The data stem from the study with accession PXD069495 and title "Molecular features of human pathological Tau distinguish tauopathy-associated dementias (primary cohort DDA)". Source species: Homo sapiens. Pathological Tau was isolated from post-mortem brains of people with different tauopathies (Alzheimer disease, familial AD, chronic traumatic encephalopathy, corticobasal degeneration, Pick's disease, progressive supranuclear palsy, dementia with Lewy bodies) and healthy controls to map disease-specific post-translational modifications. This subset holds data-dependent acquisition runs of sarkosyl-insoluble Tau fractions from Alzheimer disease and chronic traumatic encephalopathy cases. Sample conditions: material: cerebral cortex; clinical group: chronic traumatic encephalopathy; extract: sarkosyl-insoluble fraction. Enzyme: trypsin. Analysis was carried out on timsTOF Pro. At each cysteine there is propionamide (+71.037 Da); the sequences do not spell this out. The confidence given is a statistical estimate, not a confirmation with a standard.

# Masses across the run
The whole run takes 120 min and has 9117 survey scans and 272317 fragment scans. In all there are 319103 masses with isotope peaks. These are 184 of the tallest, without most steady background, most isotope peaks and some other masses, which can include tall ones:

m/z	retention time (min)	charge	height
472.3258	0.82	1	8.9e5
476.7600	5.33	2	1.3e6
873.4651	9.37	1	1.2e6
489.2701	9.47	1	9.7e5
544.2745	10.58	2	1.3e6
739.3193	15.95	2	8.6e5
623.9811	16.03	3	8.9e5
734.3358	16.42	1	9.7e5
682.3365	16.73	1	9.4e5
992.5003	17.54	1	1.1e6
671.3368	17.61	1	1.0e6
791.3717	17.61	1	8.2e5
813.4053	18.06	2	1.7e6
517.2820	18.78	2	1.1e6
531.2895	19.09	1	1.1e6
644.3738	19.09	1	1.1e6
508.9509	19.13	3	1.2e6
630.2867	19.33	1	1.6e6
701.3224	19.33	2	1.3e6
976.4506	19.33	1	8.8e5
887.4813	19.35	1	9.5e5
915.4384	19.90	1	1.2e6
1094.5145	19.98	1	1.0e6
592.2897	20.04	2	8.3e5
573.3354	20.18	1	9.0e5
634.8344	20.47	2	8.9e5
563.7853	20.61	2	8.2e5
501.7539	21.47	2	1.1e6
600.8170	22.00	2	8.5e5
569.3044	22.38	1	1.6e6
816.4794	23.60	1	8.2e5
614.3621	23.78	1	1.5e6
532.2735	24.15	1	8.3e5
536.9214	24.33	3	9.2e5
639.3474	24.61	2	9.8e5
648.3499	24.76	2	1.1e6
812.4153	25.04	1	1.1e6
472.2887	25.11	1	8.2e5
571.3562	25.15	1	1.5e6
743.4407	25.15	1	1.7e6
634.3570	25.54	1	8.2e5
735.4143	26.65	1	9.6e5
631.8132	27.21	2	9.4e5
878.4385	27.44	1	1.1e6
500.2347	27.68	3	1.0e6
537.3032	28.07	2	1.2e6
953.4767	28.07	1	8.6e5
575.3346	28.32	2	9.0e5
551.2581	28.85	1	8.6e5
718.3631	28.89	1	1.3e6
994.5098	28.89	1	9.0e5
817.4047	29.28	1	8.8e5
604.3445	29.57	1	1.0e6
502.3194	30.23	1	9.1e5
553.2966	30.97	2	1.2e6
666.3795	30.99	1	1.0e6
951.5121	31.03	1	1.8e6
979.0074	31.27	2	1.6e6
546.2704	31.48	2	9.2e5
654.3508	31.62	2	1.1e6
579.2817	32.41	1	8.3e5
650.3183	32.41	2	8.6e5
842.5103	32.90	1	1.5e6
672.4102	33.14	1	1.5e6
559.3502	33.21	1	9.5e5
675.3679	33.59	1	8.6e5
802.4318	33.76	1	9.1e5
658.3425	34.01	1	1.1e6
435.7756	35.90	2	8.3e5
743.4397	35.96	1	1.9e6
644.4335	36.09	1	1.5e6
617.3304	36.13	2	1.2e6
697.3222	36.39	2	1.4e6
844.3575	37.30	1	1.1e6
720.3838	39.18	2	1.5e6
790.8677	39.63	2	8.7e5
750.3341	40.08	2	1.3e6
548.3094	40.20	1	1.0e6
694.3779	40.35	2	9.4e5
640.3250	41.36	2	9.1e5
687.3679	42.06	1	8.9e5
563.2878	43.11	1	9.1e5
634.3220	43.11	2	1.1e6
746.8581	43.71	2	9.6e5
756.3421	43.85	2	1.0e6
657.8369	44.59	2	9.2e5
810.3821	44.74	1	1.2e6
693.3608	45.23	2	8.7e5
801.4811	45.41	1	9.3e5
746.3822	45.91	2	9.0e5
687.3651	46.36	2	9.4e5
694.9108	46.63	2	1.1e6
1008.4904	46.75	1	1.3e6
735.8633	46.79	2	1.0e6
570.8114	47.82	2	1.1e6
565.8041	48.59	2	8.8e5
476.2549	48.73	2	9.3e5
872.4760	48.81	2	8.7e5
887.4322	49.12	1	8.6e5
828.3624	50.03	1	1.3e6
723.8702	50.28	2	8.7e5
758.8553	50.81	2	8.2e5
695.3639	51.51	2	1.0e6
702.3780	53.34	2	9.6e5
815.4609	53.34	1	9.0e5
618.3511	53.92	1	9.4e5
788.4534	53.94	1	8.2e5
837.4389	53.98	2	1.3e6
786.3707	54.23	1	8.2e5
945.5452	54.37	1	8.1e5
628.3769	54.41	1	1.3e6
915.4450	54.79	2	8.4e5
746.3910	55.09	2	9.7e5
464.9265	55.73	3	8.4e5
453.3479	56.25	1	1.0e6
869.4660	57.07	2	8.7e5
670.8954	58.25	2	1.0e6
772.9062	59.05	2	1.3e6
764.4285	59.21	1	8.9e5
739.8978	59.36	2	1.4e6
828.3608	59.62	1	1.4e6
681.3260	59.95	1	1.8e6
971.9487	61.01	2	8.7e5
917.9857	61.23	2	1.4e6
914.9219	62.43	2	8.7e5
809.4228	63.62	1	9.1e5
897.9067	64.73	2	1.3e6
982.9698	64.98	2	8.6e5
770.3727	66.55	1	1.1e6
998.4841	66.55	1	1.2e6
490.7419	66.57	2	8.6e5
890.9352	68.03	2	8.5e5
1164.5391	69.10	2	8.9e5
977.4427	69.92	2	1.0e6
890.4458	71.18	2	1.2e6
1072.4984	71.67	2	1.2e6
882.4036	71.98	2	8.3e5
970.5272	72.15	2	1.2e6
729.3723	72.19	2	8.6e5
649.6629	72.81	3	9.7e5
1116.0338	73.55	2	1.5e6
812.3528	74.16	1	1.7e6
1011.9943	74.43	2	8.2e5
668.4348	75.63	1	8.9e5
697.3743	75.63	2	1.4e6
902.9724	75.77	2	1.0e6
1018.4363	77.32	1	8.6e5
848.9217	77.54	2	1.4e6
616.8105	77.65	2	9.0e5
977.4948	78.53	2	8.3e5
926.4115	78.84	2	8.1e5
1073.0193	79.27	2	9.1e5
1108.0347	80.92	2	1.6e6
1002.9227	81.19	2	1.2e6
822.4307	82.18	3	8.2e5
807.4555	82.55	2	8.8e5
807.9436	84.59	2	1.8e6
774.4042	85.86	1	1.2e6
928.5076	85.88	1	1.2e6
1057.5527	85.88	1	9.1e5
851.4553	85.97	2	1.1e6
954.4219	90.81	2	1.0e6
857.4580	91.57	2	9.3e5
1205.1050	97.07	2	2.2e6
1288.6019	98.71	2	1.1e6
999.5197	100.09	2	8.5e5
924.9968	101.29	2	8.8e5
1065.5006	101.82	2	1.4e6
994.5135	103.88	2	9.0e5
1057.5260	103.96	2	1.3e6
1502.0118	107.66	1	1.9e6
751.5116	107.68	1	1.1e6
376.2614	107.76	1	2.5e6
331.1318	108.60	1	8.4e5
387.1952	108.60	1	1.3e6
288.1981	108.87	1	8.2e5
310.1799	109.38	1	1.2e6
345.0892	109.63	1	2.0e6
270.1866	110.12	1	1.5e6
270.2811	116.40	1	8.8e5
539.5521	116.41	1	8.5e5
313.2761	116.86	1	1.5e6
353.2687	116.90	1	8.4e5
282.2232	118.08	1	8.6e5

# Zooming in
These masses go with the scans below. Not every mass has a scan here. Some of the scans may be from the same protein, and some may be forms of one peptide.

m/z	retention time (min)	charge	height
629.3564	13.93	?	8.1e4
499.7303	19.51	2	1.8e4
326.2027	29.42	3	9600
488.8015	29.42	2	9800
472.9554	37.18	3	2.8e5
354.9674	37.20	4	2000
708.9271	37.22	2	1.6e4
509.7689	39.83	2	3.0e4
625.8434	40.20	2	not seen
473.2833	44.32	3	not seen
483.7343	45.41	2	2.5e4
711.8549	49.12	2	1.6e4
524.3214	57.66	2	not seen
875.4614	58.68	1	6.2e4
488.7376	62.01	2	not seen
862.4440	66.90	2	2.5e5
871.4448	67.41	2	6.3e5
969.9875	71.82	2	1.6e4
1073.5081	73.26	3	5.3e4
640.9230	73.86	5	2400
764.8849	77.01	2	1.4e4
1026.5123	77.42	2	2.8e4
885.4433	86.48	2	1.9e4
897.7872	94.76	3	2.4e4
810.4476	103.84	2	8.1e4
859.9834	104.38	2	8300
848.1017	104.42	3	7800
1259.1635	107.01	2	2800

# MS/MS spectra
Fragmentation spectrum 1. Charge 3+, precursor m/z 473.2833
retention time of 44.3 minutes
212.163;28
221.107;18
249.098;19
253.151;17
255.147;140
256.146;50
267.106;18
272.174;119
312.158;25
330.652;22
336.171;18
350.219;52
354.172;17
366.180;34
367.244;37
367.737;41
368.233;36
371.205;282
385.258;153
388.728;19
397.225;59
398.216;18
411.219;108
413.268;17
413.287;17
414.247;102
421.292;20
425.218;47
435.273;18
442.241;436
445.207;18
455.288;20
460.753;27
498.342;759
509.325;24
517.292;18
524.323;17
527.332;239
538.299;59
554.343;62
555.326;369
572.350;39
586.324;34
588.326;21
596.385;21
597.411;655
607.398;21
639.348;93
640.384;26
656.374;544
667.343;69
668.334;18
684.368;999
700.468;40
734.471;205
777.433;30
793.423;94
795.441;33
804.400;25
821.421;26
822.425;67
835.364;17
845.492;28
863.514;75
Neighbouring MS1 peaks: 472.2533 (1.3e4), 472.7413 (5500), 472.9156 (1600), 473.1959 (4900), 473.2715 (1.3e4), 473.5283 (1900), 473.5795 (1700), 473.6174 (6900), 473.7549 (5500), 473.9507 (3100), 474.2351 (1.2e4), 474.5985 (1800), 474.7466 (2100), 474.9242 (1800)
Labelled peaks:
| m/z | ion |
|---|---|
| 272.174 | y2 +PR |
| 385.258 | y3 +I |
| 498.342 | y4 +I |
| 597.411 | y5 +V |
| 734.471 | y6 +H |
| 367.737 | y6++ |
| 863.514 | y7 +E |
| 524.323 | y9++ +AI |
| 371.205 | b3 +RVN[Deamidated] |
| 442.241 | b4 +A |
| 555.326 | b5 +I |
| 684.368 | b6 +E |
| 411.219 | b7++ +H |
| 460.753 | b8++ +V |
| 517.292 | b9++ +I |
| 255.147 | y2-NH3 |
| 367.244 | y3-H2O |
| 368.233 | y3-NH3 |
| 425.218 | b4-NH3 |
| 538.299 | b5-NH3 |
| 667.343 | b6-NH3 |
| 804.400 | b7-NH3 |
| 414.247 | a4 |
| 527.332 | a5 |
| 656.374 | a6 |
| 350.219 | int. HVI |
| 366.180 | int. EHV |
Proposed peptide: RVN[Deamidated]AIEHVIIPR (strong)
Protein: V-type proton ATPase subunit D (ATP6V1D, Q9Y5K8)

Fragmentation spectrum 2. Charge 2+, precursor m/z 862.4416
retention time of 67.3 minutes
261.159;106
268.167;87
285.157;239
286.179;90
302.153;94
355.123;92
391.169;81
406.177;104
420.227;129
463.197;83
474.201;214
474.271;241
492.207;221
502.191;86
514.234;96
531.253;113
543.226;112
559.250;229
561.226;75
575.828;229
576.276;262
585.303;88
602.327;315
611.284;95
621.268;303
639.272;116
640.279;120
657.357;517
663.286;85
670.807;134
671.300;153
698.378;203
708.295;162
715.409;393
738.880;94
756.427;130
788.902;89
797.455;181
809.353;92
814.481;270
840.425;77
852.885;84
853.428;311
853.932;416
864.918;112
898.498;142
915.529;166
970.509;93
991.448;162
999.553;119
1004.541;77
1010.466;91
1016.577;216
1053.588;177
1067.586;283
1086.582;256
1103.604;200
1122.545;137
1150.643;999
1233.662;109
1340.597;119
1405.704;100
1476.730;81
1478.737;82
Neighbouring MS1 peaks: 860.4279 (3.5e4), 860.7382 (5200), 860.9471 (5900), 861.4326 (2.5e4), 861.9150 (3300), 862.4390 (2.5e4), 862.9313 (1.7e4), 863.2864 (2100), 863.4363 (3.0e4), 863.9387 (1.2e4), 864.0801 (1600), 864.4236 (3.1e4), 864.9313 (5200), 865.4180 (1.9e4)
Labelled peaks:
| m/z | ion |
|---|---|
| 261.159 | y2 +NK |
| 474.271 | y4 +NV |
| 602.327 | y5 +Q |
| 715.409 | y6 +I |
| 814.481 | y7 +V |
| 915.529 | y8 +T |
| 1016.577 | y9 +T |
| 1103.604 | y10 +S |
| 788.902 | y15++ |
| 302.153 | b3 +FT[Dehydrated]A |
| 474.201 | b5 +GD |
| 621.268 | b6 +F |
| 708.295 | b7 +S |
| 809.353 | b8 +T |
| 1122.545 | b11 +TVI |
| 585.303 | y5-NH3 |
| 698.378 | y6-NH3 |
| 797.455 | y7-NH3 |
| 898.498 | y8-NH3 |
| 999.553 | y9-NH3 |
| 1086.582 | y10-NH3 |
| 1233.662 | y11-NH3 |
| 1405.704 | y13-NH3 |
| 1476.730 | y14-NH3 |
| 738.880 | y14-NH3++ |
| 991.448 | b10-H2O |
| 853.428 | prec-H2O++ |
| 853.932 | prec-NH3++ |
Proposed peptide: FT[Dehydrated]AGDFSTTVIQNVNK (weak) / FTAGD[Dehydrated]FSTTVIQNVNK (very weak) / FTAGDFS[Dehydrated]TTVIQNVNK (very weak)
The doubt is over which residue is modified.
Protein: V-type proton ATPase subunit D (ATP6V1D, Q9Y5K8)

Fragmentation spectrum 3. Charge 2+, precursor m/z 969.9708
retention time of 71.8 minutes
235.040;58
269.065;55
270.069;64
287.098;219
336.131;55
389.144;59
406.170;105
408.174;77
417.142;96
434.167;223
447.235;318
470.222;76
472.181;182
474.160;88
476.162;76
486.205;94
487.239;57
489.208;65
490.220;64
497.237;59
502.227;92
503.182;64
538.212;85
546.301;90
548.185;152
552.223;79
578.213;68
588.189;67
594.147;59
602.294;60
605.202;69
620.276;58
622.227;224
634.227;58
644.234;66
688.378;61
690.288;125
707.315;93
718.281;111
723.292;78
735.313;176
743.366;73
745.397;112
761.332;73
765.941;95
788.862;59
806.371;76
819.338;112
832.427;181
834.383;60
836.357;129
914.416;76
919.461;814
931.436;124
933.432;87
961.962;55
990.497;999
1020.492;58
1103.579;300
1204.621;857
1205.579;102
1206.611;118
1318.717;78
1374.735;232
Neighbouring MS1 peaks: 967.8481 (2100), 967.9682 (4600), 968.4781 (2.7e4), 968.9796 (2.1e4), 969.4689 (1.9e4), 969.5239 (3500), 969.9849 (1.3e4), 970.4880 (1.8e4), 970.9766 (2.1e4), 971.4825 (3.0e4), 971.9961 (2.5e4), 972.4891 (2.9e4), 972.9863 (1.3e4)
Labelled peaks:
| m/z | ion |
|---|---|
| 447.235 | y4 |
| 546.301 | y5 +V |
| 745.397 | y7 +QA |
| 832.427 | y8 +S |
| 919.461 | y9 +S |
| 990.497 | y10 +A |
| 1103.579 | y11 +L |
| 1204.621 | y12 +T |
| 1374.735 | y14 +GI |
| 287.098 | b3 +GND |
| 434.167 | b4 +F |
| 622.227 | b6 +MG |
| 735.313 | b7 +I |
| 836.357 | b8 +T |
| 1020.492 | b10 +LA |
| 487.239 | y10-NH3++ |
| 270.069 | b3-NH3 |
| 417.142 | b4-NH3 |
| 548.185 | b5-NH3 |
| 605.202 | b6-NH3 |
| 718.281 | b7-NH3 |
| 819.338 | b8-NH3 |
| 931.436 | b9-H2O |
| 406.170 | a4 |
| 707.315 | a7 |
Proposed peptide: GNDFMGITLASSQAVSNAR (very strong)
Protein: Glyoxalase domain-containing protein 4 (GLOD4, Q9HC38)

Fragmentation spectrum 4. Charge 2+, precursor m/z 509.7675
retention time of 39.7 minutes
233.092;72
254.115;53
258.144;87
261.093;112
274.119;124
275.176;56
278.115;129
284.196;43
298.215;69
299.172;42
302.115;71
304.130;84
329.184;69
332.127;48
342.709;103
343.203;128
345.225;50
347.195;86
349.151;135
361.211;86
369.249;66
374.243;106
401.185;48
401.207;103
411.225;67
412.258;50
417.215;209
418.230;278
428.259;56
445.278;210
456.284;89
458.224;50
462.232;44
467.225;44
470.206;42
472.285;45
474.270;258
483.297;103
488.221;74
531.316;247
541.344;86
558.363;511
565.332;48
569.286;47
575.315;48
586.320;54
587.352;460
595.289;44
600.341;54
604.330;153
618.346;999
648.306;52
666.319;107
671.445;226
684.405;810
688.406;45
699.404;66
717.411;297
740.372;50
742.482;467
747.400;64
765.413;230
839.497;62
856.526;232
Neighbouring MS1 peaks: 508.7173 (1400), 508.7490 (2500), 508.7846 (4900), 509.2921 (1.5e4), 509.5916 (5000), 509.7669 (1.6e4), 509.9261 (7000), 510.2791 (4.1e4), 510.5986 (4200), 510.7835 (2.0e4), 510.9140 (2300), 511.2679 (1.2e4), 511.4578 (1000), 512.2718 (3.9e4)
Labelled peaks:
| m/z | ion |
|---|---|
| 347.195 | y3 +EAK |
| 418.230 | y4 +A |
| 531.316 | y5 +L |
| 618.346 | y6 +S |
| 765.413 | y7 +F |
| 254.115 | b3 +[Glu->pyro-Glu]-EAA |
| 401.185 | b4 +F |
| 488.221 | b5 +S |
| 329.184 | y3-H2O |
| 401.207 | y4-NH3 |
| 600.341 | y6-H2O |
| 747.400 | y7-H2O |
| 470.206 | b5-H2O |
Proposed peptide: [Glu->pyro-Glu]-EAAFSLAEAK (moderate)
Protein: V-type proton ATPase subunit D (ATP6V1D, Q9Y5K8), if the peptide is right

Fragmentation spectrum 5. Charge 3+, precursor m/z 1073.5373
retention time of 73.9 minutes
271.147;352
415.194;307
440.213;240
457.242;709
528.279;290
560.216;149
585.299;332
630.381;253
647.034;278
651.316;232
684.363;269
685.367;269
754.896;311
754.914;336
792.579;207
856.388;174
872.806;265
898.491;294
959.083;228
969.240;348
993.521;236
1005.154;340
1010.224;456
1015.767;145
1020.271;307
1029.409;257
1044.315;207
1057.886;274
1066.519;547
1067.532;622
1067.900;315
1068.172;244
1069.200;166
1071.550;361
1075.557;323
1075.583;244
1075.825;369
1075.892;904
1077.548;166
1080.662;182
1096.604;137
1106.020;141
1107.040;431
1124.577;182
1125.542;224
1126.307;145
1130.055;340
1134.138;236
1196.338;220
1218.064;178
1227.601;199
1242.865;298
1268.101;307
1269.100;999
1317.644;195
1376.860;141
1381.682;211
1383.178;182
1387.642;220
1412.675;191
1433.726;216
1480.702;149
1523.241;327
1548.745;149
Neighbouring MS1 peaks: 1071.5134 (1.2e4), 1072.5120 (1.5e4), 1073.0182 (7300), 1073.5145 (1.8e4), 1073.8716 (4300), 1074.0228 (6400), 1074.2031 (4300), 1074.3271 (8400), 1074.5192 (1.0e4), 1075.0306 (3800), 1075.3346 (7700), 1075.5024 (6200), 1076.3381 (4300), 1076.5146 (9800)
Labelled peaks:
| m/z | ion |
|---|---|
| 630.381 | y6 |
| 1124.577 | y10 |
| 1548.745 | y14 |
| 856.388 | y15++ +Y |
| 1268.101 | y22++ |
| 1317.644 | y23++ +V |
| 1381.682 | y25++ +AG |
| 457.242 | b4 |
| 528.279 | b5 +A |
| 585.299 | b6 +G |
| 684.363 | b7 +V |
| 898.491 | b9 +TL |
| 440.213 | b4-NH3 |
| 1067.532 | prec-H2O+++ |
Proposed peptide: KDNVAGVTLPVFEHYHEGTDSYELTGLAR (strong)
Protein: V-type proton ATPase subunit D (ATP6V1D, Q9Y5K8)

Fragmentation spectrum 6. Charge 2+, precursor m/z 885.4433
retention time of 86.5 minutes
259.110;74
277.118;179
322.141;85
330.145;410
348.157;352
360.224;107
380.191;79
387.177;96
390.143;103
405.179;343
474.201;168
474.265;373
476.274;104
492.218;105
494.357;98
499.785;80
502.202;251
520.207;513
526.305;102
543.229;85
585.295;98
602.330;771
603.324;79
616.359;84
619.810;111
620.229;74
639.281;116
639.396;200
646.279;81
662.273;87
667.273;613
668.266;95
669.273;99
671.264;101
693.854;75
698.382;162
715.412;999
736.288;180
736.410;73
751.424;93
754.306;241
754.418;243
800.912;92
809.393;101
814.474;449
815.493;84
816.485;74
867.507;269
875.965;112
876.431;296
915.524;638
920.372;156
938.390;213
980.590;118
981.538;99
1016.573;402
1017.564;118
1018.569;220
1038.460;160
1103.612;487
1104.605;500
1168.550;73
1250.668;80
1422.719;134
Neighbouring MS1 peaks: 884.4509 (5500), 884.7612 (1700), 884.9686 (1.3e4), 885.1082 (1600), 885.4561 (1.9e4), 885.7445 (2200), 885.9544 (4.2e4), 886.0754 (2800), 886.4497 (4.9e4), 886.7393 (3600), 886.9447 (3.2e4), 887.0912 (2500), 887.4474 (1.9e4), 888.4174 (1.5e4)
Labelled peaks:
| m/z | ion |
|---|---|
| 360.224 | y3 +VNK |
| 474.265 | y4 +N |
| 602.330 | y5 +Q |
| 715.412 | y6 +I |
| 814.474 | y7 +V |
| 915.524 | y8 +T |
| 1016.573 | y9 +T |
| 1103.612 | y10 +S |
| 1250.668 | y11 +F |
| 1422.719 | y13 +GD |
| 277.118 | b2 +[Formyl]-FT |
| 348.157 | b3 +A |
| 405.179 | b4 +G |
| 520.207 | b5 +D |
| 667.273 | b6 +F |
| 754.306 | b7 +S |
| 1168.550 | b11 |
| 585.295 | y5-NH3 |
| 698.382 | y6-NH3 |
| 499.785 | y9-H2O++ |
| 259.110 | b2-H2O |
| 330.145 | b3-H2O |
| 502.202 | b5-H2O |
| 736.288 | b7-H2O |
| 938.390 | b9-H2O |
| 639.281 | a6 |
| 876.431 | prec-H2O++ |
Proposed peptide: [Formyl]-FTAGDFSTTVIQNVNK (strong)
Protein: V-type proton ATPase subunit D (ATP6V1D, Q9Y5K8)

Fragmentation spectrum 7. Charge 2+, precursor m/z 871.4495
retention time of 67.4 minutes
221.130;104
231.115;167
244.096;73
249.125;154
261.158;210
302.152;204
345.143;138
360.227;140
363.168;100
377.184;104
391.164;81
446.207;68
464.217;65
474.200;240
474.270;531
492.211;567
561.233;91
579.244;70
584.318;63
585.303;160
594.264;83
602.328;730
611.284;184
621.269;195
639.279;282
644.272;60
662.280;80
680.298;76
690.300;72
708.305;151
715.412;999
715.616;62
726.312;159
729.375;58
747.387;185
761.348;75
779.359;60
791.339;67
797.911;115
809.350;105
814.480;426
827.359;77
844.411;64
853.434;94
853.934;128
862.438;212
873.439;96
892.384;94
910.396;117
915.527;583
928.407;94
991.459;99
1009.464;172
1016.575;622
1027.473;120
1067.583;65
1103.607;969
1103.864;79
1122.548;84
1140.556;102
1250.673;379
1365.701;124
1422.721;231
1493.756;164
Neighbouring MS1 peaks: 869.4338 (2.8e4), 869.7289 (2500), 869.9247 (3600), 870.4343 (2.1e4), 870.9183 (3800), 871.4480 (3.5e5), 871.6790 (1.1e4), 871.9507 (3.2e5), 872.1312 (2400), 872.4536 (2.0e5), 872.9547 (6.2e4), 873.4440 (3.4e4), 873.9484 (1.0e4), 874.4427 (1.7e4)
Relative to scan 6, this peptide measures about 27.99 Da lighter. The peaks in common include scan 6's y5, y6, y7, y8, y9, y10, y11 and y13. Shifted by that mass: that scan's b2 to 249.125, b4 to 377.184, b5 to 492.211, b6 to 639.279, b7 to 726.312.
Labelled peaks:
| m/z | ion |
|---|---|
| 261.158 | y2 +NK |
| 360.227 | y3 +V |
| 474.270 | y4 +N |
| 602.328 | y5 +Q |
| 715.412 | y6 +I |
| 814.480 | y7 +V |
| 915.527 | y8 +T |
| 1016.575 | y9 +T |
| 1103.607 | y10 +S |
| 1250.673 | y11 +F |
| 1365.701 | y12 +D |
| 1422.721 | y13 +G |
| 1493.756 | y14 +A |
| 747.387 | y14++ |
| 797.911 | y15++ +T |
| 249.125 | b2 +FT |
| 377.184 | b4 +AG |
| 492.211 | b5 +D |
| 639.279 | b6 +F |
| 726.312 | b7 +S |
| 827.359 | b8 +T |
| 928.407 | b9 +T |
| 1027.473 | b10 +V |
| 1140.556 | b11 +I |
| 585.303 | y5-NH3 |
| 231.115 | b2-H2O |
| 302.152 | b3-H2O |
| 474.200 | b5-H2O |
| 621.269 | b6-H2O |
| 708.305 | b7-H2O |
| 809.350 | b8-H2O |
| 910.396 | b9-H2O |
| 1009.464 | b10-H2O |
| 1122.548 | b11-H2O |
| 221.130 | a2 |
| 464.217 | a5 |
| 611.284 | a6 |
| 862.438 | prec-H2O++ |
| 244.096 | int. AGD |
| 345.143 | int. TAGD |
| 391.164 | int. AGDF |
Proposed peptide: FTAGDFSTTVIQNVNK (very strong)
Protein: V-type proton ATPase subunit D (ATP6V1D, Q9Y5K8)

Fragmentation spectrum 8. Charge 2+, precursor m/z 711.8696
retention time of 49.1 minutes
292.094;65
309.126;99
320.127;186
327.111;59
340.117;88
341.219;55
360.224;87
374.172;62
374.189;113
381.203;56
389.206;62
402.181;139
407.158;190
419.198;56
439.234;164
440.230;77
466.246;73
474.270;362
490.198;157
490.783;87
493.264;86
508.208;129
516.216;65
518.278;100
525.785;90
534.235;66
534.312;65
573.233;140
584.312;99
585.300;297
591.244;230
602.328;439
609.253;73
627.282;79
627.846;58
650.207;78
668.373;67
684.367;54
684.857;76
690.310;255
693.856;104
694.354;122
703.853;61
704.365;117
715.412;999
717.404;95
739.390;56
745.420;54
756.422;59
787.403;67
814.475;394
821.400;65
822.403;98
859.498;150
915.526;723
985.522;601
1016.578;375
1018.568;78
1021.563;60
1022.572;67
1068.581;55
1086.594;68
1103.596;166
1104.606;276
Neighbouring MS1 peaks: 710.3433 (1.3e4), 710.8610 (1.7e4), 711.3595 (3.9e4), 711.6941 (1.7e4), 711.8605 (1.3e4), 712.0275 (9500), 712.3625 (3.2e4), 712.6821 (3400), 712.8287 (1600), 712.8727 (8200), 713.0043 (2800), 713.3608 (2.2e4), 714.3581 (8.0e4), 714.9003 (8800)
Compared with scan 7, the neutral mass is about 319.16 Da lighter. Recurring here: scan 7's y3, y4, y5, y6, y7, y8, y9 and y10. Shifted by that mass: that scan's b6 to 320.127 (b3 here), b7 to 407.158 (b4 here), b8 to 508.208 (b5 here), b9 to 609.253 (b6 here), b11 to 821.400 (b8 here).
Labelled peaks:
| m/z | ion |
|---|---|
| 360.224 | y3 +VNK |
| 474.270 | y4 +N |
| 602.328 | y5 +Q |
| 715.412 | y6 +I |
| 814.475 | y7 +V |
| 915.526 | y8 +T |
| 1016.578 | y9 +T |
| 1103.596 | y10 +S |
| 320.127 | b3 +GDF |
| 407.158 | b4 +S |
| 508.208 | b5 +T |
| 609.253 | b6 +T |
| 821.400 | b8 +VI |
| 585.300 | y5-NH3 |
| 1086.594 | y10-NH3 |
| 490.198 | b5-H2O |
| 591.244 | b6-H2O |
| 690.310 | b7-H2O |
| 341.219 | int. VIQ |
| 389.206 | int. STTV |
Proposed peptide: GDFSTTVIQNVNK (very strong)
Protein: V-type proton ATPase subunit D (ATP6V1D, Q9Y5K8)

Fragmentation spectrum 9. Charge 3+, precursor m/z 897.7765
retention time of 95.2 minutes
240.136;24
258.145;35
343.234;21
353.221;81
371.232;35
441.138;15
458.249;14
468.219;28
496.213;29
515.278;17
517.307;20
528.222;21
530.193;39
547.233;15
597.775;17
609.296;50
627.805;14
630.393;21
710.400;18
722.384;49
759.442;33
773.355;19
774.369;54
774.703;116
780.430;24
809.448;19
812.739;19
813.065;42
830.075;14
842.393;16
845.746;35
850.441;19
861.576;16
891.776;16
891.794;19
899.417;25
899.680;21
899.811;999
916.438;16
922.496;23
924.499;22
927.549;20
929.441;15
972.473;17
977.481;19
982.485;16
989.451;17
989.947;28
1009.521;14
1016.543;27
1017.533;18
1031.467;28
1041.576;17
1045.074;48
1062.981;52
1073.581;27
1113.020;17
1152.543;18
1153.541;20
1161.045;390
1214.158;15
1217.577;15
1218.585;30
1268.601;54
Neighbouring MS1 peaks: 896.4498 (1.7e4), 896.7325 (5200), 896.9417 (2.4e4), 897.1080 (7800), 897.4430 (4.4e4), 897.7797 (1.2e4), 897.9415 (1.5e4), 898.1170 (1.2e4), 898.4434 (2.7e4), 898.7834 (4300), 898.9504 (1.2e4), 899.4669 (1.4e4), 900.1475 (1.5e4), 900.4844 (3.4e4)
Labelled peaks:
| m/z | ion |
|---|---|
| 517.307 | y5 |
| 630.393 | y6 +L |
| 759.442 | y7 +E |
| 922.496 | y8 +Y |
| 1009.521 | y9 +S |
| 989.451 | y17++ |
| 1062.981 | y18++ +F |
| 1161.045 | y20++ +PV |
| 1217.577 | y21++ +L |
| 845.746 | y22+++ +T |
| 258.145 | b3 +GVT |
| 371.232 | b4 +L |
| 1031.467 | b18++ |
| 1152.543 | y20-NH3++ |
| 240.136 | b3-H2O |
| 353.221 | b4-H2O |
| 343.234 | a4 |
| 891.776 | prec-H2O+++ |
| 773.355 | int. PVFEHY |
| 989.947 | y17++ isotope |
Proposed peptide: GVTLPVFEHYHEGTDSYELTGLAR (strong)
Protein: V-type proton ATPase subunit D (ATP6V1D, Q9Y5K8)

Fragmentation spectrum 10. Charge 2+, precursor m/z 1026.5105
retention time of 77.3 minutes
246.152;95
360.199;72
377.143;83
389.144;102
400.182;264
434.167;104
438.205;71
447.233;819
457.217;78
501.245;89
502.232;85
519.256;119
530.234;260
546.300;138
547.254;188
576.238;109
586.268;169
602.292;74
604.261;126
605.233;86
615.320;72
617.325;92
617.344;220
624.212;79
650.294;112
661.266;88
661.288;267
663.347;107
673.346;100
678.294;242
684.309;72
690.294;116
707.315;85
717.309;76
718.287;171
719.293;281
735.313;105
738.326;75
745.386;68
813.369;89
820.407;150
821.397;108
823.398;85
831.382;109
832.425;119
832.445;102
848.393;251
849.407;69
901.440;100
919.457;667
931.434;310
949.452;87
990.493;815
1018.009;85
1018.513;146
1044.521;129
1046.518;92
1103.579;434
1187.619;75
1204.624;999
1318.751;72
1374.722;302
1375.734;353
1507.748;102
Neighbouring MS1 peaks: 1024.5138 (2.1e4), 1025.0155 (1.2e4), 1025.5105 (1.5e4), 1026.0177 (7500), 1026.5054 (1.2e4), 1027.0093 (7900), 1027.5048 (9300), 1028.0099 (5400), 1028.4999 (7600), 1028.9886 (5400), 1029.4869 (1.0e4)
Compared with scan 3, this peptide measures about 113.08 Da heavier. The peaks in common include scan 3's y5, y7, y8, y9, y10, y11, y12 and y14. Shifted by that mass: that scan's b3 to 400.182 (b4 here), b4 to 547.254 (b5 here), b6 to 735.313 (b7 here), b7 to 848.393 (b8 here), b8 to 949.452 (b9 here).
Labelled peaks:
| m/z | ion |
|---|---|
| 246.152 | y2 +AR |
| 360.199 | y3 +N |
| 447.233 | y4 +S |
| 546.300 | y5 +V |
| 617.344 | y6 +A |
| 745.386 | y7 +Q |
| 832.425 | y8 +S |
| 919.457 | y9 +S |
| 990.493 | y10 +A |
| 1103.579 | y11 +L |
| 1204.624 | y12 +T |
| 1374.722 | y14 +GI |
| 400.182 | b4 |
| 547.254 | b5 +F |
| 678.294 | b6 +M |
| 735.313 | b7 +G |
| 848.393 | b8 +I |
| 949.452 | b9 +T |
| 901.440 | y9-H2O |
| 1187.619 | y12-NH3 |
| 530.234 | b5-NH3 |
| 661.266 | b6-NH3 |
| 717.309 | b7-H2O |
| 718.287 | b7-NH3 |
| 831.382 | b8-NH3 |
| 931.434 | b9-H2O |
| 1044.521 | b10-H2O |
| 519.256 | a5 |
| 650.294 | a6 |
| 707.315 | a7 |
| 1018.009 | prec-NH3++ |
| 377.143 | int. NDF |
| 434.167 | int. GNDF |
| 1018.513 | prec-NH3++ isotope |
| 1375.734 | y14 isotope |
Proposed peptide: LGNDFMGITLASSQAVSNAR (very strong)
Protein: Glyoxalase domain-containing protein 4 (GLOD4, Q9HC38)

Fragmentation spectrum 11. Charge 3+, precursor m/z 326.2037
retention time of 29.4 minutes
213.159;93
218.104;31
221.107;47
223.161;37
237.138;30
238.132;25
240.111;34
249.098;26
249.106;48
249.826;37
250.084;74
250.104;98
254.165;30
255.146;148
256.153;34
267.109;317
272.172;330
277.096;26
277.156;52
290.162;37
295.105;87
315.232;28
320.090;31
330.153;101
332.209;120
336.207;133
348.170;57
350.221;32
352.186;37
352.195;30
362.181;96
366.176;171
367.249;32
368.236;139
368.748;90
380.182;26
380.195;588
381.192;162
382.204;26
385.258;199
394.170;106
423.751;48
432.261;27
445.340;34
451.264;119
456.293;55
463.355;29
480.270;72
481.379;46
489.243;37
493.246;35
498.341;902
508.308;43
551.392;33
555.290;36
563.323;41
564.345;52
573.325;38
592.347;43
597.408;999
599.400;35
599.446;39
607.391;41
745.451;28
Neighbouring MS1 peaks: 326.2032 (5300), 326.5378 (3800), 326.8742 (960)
Compared with scan 1, the neutral mass is about 441.24 Da lighter. Recurring here: scan 1's y2, y3, y4 and y5.
Labelled peaks:
| m/z | ion |
|---|---|
| 272.172 | y2 +PR |
| 385.258 | y3 +I |
| 498.341 | y4 +I |
| 597.408 | y5 +V |
| 432.261 | y7++ +EH |
| 380.195 | b3 +IEH |
| 592.347 | b5 +VI |
| 255.146 | y2-NH3 |
| 367.249 | y3-H2O |
| 368.236 | y3-NH3 |
| 423.751 | y7-NH3++ |
| 362.181 | b3-H2O |
| 352.195 | a3 |
| 213.159 | int. VI |
| 249.098 | int. EH-H2O |
| 267.109 | int. EH |
| 348.170 | int. EHV-H2O |
| 350.221 | int. HVI |
| 366.176 | int. EHV |
Proposed peptide: IEHVIIPR (very strong)
Protein: V-type proton ATPase subunit D (ATP6V1D, Q9Y5K8)

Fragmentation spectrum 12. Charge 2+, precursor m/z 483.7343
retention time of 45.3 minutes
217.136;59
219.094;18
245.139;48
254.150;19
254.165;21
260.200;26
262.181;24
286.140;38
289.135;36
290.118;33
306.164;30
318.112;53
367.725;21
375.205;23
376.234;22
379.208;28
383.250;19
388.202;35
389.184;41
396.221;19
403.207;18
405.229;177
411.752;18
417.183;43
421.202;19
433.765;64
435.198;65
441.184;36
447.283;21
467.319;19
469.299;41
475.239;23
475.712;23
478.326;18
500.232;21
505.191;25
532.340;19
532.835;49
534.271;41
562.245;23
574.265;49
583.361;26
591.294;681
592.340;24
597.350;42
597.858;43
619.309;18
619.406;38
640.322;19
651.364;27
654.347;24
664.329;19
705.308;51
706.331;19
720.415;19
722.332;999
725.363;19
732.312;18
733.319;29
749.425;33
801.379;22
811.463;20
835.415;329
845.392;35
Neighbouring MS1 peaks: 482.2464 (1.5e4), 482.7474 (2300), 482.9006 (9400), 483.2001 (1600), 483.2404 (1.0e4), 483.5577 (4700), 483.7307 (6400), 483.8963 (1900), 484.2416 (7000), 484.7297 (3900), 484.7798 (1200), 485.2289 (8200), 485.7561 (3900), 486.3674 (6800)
Labelled peaks:
| m/z | ion |
|---|---|
| 306.164 | y2 +MR |
| 405.229 | y3 +V |
| 534.271 | y4 +E |
| 591.294 | y5 +G |
| 722.332 | y6 +M |
| 835.415 | y7 +L |
| 562.245 | b5 |
| 289.135 | y2-NH3 |
| 388.202 | y3-NH3 |
| 574.265 | y5-NH3 |
| 705.308 | y6-NH3 |
| 217.136 | a2 |
| 286.140 | int. GEV |
| 318.112 | int. MGE |
| 417.183 | int. MGEV |
Proposed peptide: MLMGEVMR (very strong)
Protein: V-type proton ATPase subunit D (ATP6V1D, Q9Y5K8)

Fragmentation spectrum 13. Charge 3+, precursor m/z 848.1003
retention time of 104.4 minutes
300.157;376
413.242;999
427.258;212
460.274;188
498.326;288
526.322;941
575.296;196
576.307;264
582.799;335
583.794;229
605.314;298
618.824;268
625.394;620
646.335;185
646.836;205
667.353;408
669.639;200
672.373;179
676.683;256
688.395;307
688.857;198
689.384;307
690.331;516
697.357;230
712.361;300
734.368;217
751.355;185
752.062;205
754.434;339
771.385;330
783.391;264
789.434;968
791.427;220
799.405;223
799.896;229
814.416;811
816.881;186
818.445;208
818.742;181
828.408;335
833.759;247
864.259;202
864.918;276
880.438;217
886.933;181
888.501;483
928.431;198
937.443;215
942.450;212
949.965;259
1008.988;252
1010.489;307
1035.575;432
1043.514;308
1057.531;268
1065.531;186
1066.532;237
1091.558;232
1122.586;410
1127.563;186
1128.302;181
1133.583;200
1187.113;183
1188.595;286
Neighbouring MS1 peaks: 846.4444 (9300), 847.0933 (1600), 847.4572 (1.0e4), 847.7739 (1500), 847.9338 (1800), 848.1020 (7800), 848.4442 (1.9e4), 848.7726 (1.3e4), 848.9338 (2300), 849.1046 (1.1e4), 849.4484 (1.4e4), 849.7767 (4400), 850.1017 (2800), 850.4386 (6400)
Labelled peaks:
| m/z | ion |
|---|---|
| 460.274 | y4 |
| 575.296 | y5 +D |
| 688.395 | y6 +L |
| 789.434 | y7 +T |
| 888.501 | y8 +V |
| 1035.575 | y9 +F |
| 1122.586 | y10 +S |
| 1008.988 | y18++ |
| 1065.531 | y19++ +L |
| 300.157 | b3 +AVE |
| 413.242 | b4 +L |
| 526.322 | b5 +L |
| 625.394 | b6 +V |
| 667.353 | y12-H2O++ |
| 498.326 | a5 |
Proposed peptide: AVELLVELASLQTSFVTLDEAIK plus an iron(III) ion in place of three protons (+52.911 Da), site not determined (strong)
Protein: V-type proton ATPase subunit D (ATP6V1D, Q9Y5K8)

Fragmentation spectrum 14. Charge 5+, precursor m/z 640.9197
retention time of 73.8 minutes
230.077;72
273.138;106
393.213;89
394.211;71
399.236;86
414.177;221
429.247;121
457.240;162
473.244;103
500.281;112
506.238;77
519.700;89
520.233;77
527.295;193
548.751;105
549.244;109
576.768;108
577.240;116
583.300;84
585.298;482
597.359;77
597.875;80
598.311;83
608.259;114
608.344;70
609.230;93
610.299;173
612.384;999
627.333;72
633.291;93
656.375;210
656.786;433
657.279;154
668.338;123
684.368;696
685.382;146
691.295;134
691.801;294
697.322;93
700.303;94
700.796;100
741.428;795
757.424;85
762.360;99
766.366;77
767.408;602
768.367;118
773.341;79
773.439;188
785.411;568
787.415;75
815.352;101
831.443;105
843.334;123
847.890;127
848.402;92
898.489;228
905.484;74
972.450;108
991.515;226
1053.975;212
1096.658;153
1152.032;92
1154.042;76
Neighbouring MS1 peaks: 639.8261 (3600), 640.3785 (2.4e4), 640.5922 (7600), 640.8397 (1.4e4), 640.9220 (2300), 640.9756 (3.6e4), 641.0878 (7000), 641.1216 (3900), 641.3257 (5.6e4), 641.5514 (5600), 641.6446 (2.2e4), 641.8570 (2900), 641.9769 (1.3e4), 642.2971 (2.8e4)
Labelled peaks:
| m/z | ion |
|---|---|
| 612.384 | y6 |
| 741.428 | y7 +E |
| 991.515 | y9 +SY |
| 697.322 | y13++ |
| 1053.975 | y18++ |
| 1152.032 | y20++ +PV |
| 768.367 | y20+++ |
| 457.240 | b4 |
| 585.298 | b6 +AG |
| 684.368 | b7 +V |
| 785.411 | b8 +T |
| 393.213 | b8++ |
| 898.489 | b9 +L |
| 766.366 | b21+++ |
| 399.236 | y4-NH3 |
| 767.408 | b8-H2O |
| 429.247 | a4 |
| 656.375 | a7 |
| 757.424 | a8 |
| 230.077 | int. DN |
| 414.177 | int. FEH |
| 577.240 | int. FEHY |
| 610.299 | int. PVFEH |
Proposed peptide: KDNVAGVTLPVFEHYHEGTDSYELT[Dehydrated]GLAR (very weak)
Protein: V-type proton ATPase subunit D (ATP6V1D, Q9Y5K8), if the peptide is right

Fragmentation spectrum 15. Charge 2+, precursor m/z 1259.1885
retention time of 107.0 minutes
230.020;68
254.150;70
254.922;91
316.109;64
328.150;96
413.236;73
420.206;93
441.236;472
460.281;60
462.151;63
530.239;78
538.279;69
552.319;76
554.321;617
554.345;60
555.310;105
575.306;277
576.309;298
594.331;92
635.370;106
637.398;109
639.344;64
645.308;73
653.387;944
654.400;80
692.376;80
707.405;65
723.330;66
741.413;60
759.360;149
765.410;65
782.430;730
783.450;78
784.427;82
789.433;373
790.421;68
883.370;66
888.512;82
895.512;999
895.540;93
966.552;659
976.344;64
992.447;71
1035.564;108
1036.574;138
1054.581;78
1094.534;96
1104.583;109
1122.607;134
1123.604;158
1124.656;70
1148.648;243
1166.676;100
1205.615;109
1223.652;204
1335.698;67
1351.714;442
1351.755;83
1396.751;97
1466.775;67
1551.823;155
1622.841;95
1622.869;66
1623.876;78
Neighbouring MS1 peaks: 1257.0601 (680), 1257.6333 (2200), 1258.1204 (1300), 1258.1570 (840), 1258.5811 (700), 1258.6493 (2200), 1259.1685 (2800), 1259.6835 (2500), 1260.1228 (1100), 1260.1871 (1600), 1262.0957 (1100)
Relative to scan 13, this peptide measures about 24.92 Da lighter. Recurring here: scan 13's y4, y5, y7, y8, y9 and y10.
Labelled peaks:
| m/z | ion |
|---|---|
| 460.281 | y4 |
| 575.306 | y5 +D |
| 789.433 | y7 +TL |
| 888.512 | y8 +V |
| 1035.564 | y9 +F |
| 1122.607 | y10 +S |
| 1223.652 | y11 +T |
| 1351.714 | y12 +Q |
| 1551.823 | y14 +SL |
| 1622.869 | y15 +A |
| 328.150 | b3 +[Formyl]-AVE |
| 441.236 | b4 +L |
| 554.321 | b5 +L |
| 653.387 | b6 +V |
| 782.430 | b7 +E |
| 895.512 | b8 +L |
| 966.552 | b9 +A |
| 1166.676 | b11 +SL |
| 1104.583 | y10-H2O |
| 635.370 | b6-H2O |
| 1148.648 | b11-H2O |
| 1036.574 | y9 isotope |
| 1123.604 | y10 isotope |
| 1623.876 | y15 isotope |
Proposed peptide: [Formyl]-AVELLVELASLQTSFVTLDEAIK (strong)
Protein: V-type proton ATPase subunit D (ATP6V1D, Q9Y5K8)

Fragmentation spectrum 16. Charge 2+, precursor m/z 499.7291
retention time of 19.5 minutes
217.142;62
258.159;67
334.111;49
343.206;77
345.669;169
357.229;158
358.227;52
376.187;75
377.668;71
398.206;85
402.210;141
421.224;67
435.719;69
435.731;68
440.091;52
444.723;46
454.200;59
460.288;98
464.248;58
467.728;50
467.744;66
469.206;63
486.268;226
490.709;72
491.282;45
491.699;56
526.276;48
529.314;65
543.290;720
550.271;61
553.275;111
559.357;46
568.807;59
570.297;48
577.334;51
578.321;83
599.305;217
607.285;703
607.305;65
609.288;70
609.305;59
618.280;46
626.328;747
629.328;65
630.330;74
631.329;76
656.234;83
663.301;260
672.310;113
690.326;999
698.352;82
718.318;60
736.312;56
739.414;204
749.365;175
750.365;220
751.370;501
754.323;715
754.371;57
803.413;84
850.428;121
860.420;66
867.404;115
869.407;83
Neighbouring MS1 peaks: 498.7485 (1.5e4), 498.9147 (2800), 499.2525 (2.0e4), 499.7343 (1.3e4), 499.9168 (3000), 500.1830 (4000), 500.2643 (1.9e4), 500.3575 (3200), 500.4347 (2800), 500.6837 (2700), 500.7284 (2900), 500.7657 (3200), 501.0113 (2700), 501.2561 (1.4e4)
Labelled peaks:
| m/z | ion |
|---|---|
| 421.224 | y3 +VM[Oxidation]R |
| 550.271 | y4 +E |
| 607.285 | y5 +G |
| 754.323 | y6 +M[Oxidation] |
| 377.668 | y6++ |
| 867.404 | y7 +L |
| 258.159 | y2-CH4SO |
| 486.268 | y4-CH4SO |
| 543.290 | y5-CH4SO |
| 690.326 | y6-CH4SO |
| 736.312 | y6-H2O |
| 803.413 | y7-CH4SO |
| 467.728 | prec-CH4SO++ |
Proposed peptide: MLM[Oxidation]GEVM[Oxidation]R (very strong)
Protein: V-type proton ATPase subunit D (ATP6V1D, Q9Y5K8)

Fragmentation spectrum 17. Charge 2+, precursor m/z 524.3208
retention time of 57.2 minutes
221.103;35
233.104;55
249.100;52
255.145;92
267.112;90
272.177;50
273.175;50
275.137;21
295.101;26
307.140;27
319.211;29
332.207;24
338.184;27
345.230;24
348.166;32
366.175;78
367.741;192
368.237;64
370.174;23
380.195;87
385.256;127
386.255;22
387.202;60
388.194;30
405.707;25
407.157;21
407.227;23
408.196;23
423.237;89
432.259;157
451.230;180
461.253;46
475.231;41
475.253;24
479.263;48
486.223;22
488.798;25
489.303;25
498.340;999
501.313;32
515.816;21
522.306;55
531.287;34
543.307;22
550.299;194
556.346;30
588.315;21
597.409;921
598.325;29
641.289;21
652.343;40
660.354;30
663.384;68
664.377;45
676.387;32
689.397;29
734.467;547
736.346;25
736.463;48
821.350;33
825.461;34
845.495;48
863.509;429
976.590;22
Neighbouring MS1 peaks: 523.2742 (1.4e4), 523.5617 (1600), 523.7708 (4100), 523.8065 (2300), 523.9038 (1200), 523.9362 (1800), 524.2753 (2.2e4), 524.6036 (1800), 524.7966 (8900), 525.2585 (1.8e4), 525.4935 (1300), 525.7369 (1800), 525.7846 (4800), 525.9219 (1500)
Relative to scan 11, the neutral mass is about 71.04 Da heavier. Recurring here: that scan's y3, y4, y5 and y7++. Shifted by that mass: that scan's b3 to 451.230 (b4 here), b5 to 663.384 (b6 here).
Labelled peaks:
| m/z | ion |
|---|---|
| 385.256 | y3 +IPR |
| 498.340 | y4 +I |
| 597.409 | y5 +V |
| 734.467 | y6 +H |
| 367.741 | y6++ |
| 863.509 | y7 +E |
| 432.259 | y7++ |
| 976.590 | y8 +I |
| 488.798 | y8++ |
| 451.230 | b4 |
| 550.299 | b5 +V |
| 663.384 | b6 +I |
| 255.145 | y2-NH3 |
| 845.495 | y7-H2O |
| 423.237 | a4 |
| 522.306 | a5 |
| 249.100 | int. EH-H2O |
| 267.112 | int. EH |
| 348.166 | int. EHV-H2O |
| 366.175 | int. EHV |
| 380.195 | int. IEH |
| 479.263 | int. IEHV |
| 489.303 | y8++ isotope |
Proposed peptide: AIEHVIIPR (very strong)
Protein: V-type proton ATPase subunit D (ATP6V1D, Q9Y5K8)

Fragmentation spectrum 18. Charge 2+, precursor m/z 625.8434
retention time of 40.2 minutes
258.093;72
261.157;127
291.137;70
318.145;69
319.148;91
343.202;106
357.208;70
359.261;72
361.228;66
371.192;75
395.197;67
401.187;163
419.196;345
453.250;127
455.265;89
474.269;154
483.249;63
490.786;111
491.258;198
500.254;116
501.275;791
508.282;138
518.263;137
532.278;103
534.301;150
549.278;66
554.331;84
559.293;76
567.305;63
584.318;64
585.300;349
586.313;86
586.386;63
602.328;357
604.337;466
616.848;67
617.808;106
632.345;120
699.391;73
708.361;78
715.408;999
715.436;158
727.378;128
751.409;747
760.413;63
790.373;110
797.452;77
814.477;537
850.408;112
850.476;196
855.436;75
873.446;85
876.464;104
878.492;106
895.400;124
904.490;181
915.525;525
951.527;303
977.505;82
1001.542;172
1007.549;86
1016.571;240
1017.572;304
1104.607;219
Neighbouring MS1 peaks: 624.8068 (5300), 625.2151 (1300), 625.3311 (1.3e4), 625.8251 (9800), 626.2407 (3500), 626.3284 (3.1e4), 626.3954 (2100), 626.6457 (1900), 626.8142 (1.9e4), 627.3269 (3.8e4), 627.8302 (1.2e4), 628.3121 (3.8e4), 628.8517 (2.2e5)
Relative to scan 8, the neutral mass is about 172.05 Da lighter. Shared peaks include scan 8's y4, y5, y6, y7, y8 and y9.
Labelled peaks:
| m/z | ion |
|---|---|
| 261.157 | y2 +NK |
| 474.269 | y4 +NV |
| 602.328 | y5 +Q |
| 715.408 | y6 +I |
| 814.477 | y7 +V |
| 915.525 | y8 +T |
| 1016.571 | y9 +T |
| 343.202 | y3-NH3 |
| 585.300 | y5-NH3 |
| 797.452 | y7-NH3 |
| 318.145 | b3-H2O |
| 419.196 | b4-H2O |
| 518.263 | b5-H2O |
| 873.446 | b8-H2O |
| 455.265 | int. VIQN |
| 1017.572 | y9 isotope |
Proposed peptide: FSTTVIQNVNK (very strong)
Protein: V-type proton ATPase subunit D (ATP6V1D, Q9Y5K8)

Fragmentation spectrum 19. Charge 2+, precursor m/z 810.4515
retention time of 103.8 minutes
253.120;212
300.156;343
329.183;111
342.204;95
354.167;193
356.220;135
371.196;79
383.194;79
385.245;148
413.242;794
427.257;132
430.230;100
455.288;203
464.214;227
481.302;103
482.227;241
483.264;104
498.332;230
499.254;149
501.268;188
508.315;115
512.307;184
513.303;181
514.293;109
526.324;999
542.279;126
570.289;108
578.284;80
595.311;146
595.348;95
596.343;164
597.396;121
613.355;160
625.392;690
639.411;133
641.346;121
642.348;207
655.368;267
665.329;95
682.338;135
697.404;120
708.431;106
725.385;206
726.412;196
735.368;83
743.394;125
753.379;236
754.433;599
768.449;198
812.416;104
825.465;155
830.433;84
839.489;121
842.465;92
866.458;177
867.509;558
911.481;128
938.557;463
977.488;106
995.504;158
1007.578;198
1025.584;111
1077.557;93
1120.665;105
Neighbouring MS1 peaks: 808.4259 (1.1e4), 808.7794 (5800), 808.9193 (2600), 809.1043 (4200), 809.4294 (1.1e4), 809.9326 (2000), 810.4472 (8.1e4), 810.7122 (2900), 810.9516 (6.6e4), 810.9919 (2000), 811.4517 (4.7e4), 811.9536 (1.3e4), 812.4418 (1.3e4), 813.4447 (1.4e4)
Against scan 13, this peptide measures about 922.39 Da lighter. Shared peaks include scan 13's b3, b4, b5 and b6.
Labelled peaks:
| m/z | ion |
|---|---|
| 253.120 | y2 +SF |
| 354.167 | y3 +T |
| 482.227 | y4 +Q |
| 595.311 | y5 +L |
| 682.338 | y6 +S |
| 753.379 | y7 +A |
| 866.458 | y8 +L |
| 995.504 | y9 +E |
| 300.156 | b3 +AVE |
| 413.242 | b4 +L |
| 526.324 | b5 +L |
| 625.392 | b6 +V |
| 754.433 | b7 +E |
| 867.509 | b8 +L |
| 938.557 | b9 +A |
| 1025.584 | b10 +S |
| 464.214 | y4-H2O |
| 578.284 | y5-NH3 |
| 735.368 | y7-H2O |
| 977.488 | y9-H2O |
| 1077.557 | y10-NH3 |
| 508.315 | b5-H2O |
| 1007.578 | b10-H2O |
| 1120.665 | b11-H2O |
| 385.245 | a4 |
| 498.332 | a5 |
| 597.396 | a6 |
| 329.183 | int. SLQ |
| 342.204 | int. VEL |
| 356.220 | int. ELL |
| 430.230 | int. SLQT |
| 455.288 | int. VELL |
Proposed peptide: AVELLVELASLQTSF (very strong)
Protein: V-type proton ATPase subunit D (ATP6V1D, Q9Y5K8)

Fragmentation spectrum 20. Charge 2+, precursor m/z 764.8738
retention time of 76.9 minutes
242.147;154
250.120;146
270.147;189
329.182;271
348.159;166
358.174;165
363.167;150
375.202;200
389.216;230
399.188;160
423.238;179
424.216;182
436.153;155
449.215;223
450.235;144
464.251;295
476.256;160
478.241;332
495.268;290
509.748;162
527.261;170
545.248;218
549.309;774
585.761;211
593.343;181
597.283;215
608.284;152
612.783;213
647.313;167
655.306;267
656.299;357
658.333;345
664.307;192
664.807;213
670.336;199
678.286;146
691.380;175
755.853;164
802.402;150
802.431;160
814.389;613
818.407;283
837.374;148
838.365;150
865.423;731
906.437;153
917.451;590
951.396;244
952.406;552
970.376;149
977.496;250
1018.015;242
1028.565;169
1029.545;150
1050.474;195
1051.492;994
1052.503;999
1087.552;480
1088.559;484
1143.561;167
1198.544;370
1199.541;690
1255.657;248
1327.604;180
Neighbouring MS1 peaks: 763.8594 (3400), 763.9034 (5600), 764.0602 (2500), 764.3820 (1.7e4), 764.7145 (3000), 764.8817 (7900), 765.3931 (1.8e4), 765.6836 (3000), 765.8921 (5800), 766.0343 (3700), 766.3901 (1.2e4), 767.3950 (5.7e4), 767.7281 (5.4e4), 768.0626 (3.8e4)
Labelled peaks:
| m/z | ion |
|---|---|
| 464.251 | y4 |
| 691.380 | y6 +NL |
| 865.423 | y7 +C |
| 1051.492 | y8 +W |
| 664.807 | y10++ +NY |
| 664.307 | b5 |
| 952.406 | b7 +CN |
| 656.299 | y10-NH3++ |
| 755.853 | prec-H2O++ |
| 1052.503 | y8 isotope |
Proposed peptide: SLNYWCNLLGM[Oxidation]K (very strong)
Protein: Glyoxalase domain-containing protein 4 (GLOD4, Q9HC38)

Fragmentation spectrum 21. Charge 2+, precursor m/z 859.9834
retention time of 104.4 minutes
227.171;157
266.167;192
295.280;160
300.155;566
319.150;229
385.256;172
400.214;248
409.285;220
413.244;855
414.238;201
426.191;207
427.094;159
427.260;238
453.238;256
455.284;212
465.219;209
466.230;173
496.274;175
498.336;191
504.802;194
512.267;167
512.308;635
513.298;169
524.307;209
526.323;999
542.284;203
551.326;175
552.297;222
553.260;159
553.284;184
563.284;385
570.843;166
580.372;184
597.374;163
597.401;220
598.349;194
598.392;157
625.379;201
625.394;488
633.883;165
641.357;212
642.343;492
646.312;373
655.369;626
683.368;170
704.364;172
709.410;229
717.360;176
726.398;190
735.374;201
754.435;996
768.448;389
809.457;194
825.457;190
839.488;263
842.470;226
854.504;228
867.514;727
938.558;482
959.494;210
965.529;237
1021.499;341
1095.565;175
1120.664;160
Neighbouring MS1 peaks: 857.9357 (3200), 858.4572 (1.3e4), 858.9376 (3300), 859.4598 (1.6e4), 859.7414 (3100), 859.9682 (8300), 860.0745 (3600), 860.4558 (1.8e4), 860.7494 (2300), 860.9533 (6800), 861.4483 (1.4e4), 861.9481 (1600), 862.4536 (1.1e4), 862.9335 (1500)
Against scan 19, this peptide measures about 99.06 Da heavier. Shared peaks include that scan's b3, b4, b5, b6, b7, b8 and b9. Moved by the same mass: that scan's y3 to 453.238 (y4 here), y8 to 965.529 (y9 here).
Labelled peaks:
| m/z | ion |
|---|---|
| 453.238 | y4 |
| 965.529 | y9 |
| 300.155 | b3 +AVE |
| 413.244 | b4 +L |
| 526.323 | b5 +L |
| 625.394 | b6 +V |
| 754.435 | b7 +E |
| 867.514 | b8 +L |
| 938.558 | b9 +A |
| 563.284 | y5-H2O |
| 1120.664 | b11-H2O |
| 597.401 | a6 |
| 455.284 | int. VELL |
Proposed peptide: AVELLVELASLQTSFV (very strong)
Protein: V-type proton ATPase subunit D (ATP6V1D, Q9Y5K8)

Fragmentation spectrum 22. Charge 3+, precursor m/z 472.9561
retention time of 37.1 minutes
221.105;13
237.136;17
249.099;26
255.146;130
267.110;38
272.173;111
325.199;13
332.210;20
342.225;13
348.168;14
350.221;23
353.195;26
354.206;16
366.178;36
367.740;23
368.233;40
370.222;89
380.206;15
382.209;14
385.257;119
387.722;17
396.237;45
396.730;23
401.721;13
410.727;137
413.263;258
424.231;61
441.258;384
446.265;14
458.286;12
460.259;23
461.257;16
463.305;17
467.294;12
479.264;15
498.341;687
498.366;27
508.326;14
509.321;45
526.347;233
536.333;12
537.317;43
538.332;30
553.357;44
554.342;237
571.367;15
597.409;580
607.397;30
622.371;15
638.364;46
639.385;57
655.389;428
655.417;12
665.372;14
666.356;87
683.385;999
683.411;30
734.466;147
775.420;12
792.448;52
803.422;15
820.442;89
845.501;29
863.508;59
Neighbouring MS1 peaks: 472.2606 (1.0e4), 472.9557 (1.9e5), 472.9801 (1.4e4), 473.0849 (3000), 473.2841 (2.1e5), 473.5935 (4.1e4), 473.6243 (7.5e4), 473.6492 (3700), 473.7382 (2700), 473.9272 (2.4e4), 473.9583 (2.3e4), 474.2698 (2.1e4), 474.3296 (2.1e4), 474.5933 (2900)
Against scan 1, this peptide measures about 0.98 Da lighter. The peaks in common include scan 1's y2, y3, y4, y5, y6, y6++ and y7. Shifted by that mass, divided by the ion's charge: scan 1's b3 to 370.222, b4 to 441.258, b5 to 554.342, b6 to 683.385, b7++ to 410.727.
Labelled peaks:
| m/z | ion |
|---|---|
| 272.173 | y2 +PR |
| 385.257 | y3 +I |
| 498.341 | y4 +I |
| 597.409 | y5 +V |
| 734.466 | y6 +H |
| 367.740 | y6++ |
| 863.508 | y7 +E |
| 370.222 | b3 +RVN |
| 441.258 | b4 +A |
| 554.342 | b5 +I |
| 683.385 | b6 +E |
| 820.442 | b7 +H |
| 410.727 | b7++ |
| 460.259 | b8++ +V |
| 255.146 | y2-NH3 |
| 368.233 | y3-NH3 |
| 845.501 | y7-H2O |
| 622.371 | y11-NH3++ |
| 353.195 | b3-NH3 |
| 424.231 | b4-NH3 |
| 536.333 | b5-H2O |
| 537.317 | b5-NH3 |
| 665.372 | b6-H2O |
| 666.356 | b6-NH3 |
| 803.422 | b7-NH3 |
| 401.721 | b7-H2O++ |
| 342.225 | a3 |
| 413.263 | a4 |
| 526.347 | a5 |
| 655.389 | a6 |
| 792.448 | a7 |
| 237.136 | int. HV |
| 249.099 | int. EH-H2O |
| 267.110 | int. EH |
| 348.168 | int. EHV-H2O |
| 350.221 | int. HVI |
| 366.178 | int. EHV |
| 463.305 | int. HVII |
| 479.264 | int. IEHV |
Proposed peptide: RVNAIEHVIIPR (very strong)
Protein: V-type proton ATPase subunit D (ATP6V1D, Q9Y5K8)

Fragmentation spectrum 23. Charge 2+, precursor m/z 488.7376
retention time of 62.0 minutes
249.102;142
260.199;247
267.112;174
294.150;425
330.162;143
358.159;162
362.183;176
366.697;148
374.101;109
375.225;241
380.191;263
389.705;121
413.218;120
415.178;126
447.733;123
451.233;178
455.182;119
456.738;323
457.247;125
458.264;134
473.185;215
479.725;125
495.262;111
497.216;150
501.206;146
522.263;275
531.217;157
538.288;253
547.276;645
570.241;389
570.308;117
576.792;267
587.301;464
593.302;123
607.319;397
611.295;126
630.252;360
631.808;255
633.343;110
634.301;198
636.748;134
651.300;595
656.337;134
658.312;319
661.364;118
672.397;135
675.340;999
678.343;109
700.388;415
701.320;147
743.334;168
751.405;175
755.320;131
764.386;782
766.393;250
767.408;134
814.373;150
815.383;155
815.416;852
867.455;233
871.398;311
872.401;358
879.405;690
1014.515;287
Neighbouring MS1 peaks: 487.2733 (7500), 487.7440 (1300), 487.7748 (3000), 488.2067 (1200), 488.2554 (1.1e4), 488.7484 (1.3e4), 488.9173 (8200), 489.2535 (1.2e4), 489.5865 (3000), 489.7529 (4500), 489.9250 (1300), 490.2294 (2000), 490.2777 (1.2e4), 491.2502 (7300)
Labelled peaks:
| m/z | ion |
|---|---|
| 294.150 | y2 +M[Oxidation]K |
| 522.263 | y4 +DL |
| 651.300 | y5 +E |
| 764.386 | y6 +L |
| 879.405 | y7 +D |
| 570.241 | b5 |
| 458.264 | y4-CH4SO |
| 587.301 | y5-CH4SO |
| 700.388 | y6-CH4SO |
| 815.416 | y7-CH4SO |
| 456.738 | prec-CH4SO++ |
| 479.725 | prec-H2O++ |
| 358.159 | int. DLE |
| 473.185 | int. DLED |
Proposed peptide: PDLEDLM[Oxidation]K (very strong)
Protein: Glyoxalase domain-containing protein 4 (GLOD4, Q9HC38)

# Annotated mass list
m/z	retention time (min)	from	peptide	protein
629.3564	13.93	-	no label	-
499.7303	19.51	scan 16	MLM[Oxidation]GEVM[Oxidation]R	ATP6V1D
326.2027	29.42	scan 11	IEHVIIPR	ATP6V1D
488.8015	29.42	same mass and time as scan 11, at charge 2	IEHVIIPR	ATP6V1D
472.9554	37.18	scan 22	RVNAIEHVIIPR	ATP6V1D
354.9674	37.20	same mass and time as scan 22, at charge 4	RVNAIEHVIIPR	ATP6V1D
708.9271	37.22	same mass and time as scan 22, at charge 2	RVNAIEHVIIPR	ATP6V1D
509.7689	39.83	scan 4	[Glu->pyro-Glu]-EAAFSLAEAK (uncertain)	ATP6V1D, if the peptide is right
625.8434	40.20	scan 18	FSTTVIQNVNK	ATP6V1D
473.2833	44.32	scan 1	RVN[Deamidated]AIEHVIIPR	ATP6V1D
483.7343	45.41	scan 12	MLMGEVMR	ATP6V1D
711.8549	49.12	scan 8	GDFSTTVIQNVNK	ATP6V1D
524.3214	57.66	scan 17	AIEHVIIPR	ATP6V1D
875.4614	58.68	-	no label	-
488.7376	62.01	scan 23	PDLEDLM[Oxidation]K	GLOD4
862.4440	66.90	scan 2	FT[Dehydrated]AGDFSTTVIQNVNK (site uncertain)	ATP6V1D
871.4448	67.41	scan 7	FTAGDFSTTVIQNVNK	ATP6V1D
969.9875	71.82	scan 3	GNDFMGITLASSQAVSNAR	GLOD4
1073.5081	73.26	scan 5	KDNVAGVTLPVFEHYHEGTDSYELTGLAR	ATP6V1D
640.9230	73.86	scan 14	KDNVAGVTLPVFEHYHEGTDSYELT[Dehydrated]GLAR (only a guess)	ATP6V1D, if the peptide is right
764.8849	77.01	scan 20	SLNYWCNLLGM[Oxidation]K	GLOD4
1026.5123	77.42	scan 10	LGNDFMGITLASSQAVSNAR	GLOD4
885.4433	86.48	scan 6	[Formyl]-FTAGDFSTTVIQNVNK	ATP6V1D
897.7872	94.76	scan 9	GVTLPVFEHYHEGTDSYELTGLAR	ATP6V1D
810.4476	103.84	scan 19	AVELLVELASLQTSF	ATP6V1D
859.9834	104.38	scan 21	AVELLVELASLQTSFV	ATP6V1D
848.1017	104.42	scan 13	AVELLVELASLQTSFVTLDEAIK with an iron(III) ion in place of three protons (+52.911 Da); the site is not settled	ATP6V1D
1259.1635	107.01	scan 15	[Formyl]-AVELLVELASLQTSFVTLDEAIK	ATP6V1D

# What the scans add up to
- Scans 1, 2, 5, 6, 7, 8, 9, 11, 12, 13, 15, 16, 17, 18, 19, 21 and 22: 12 peptides of V-type proton ATPase subunit D (ATP6V1D, Q9Y5K8). These scans cover residues 56-63, 74-89, 98-126, 141-163 and 168-179 of its 247 residues. Scans 4 and 14 may belong here too.
- Scans 3, 10, 20 and 23: 4 peptides of Glyoxalase domain-containing protein 4 (GLOD4, Q9HC38). These scans cover residues 97-116, 166-177 and 227-234 of its 313 residues.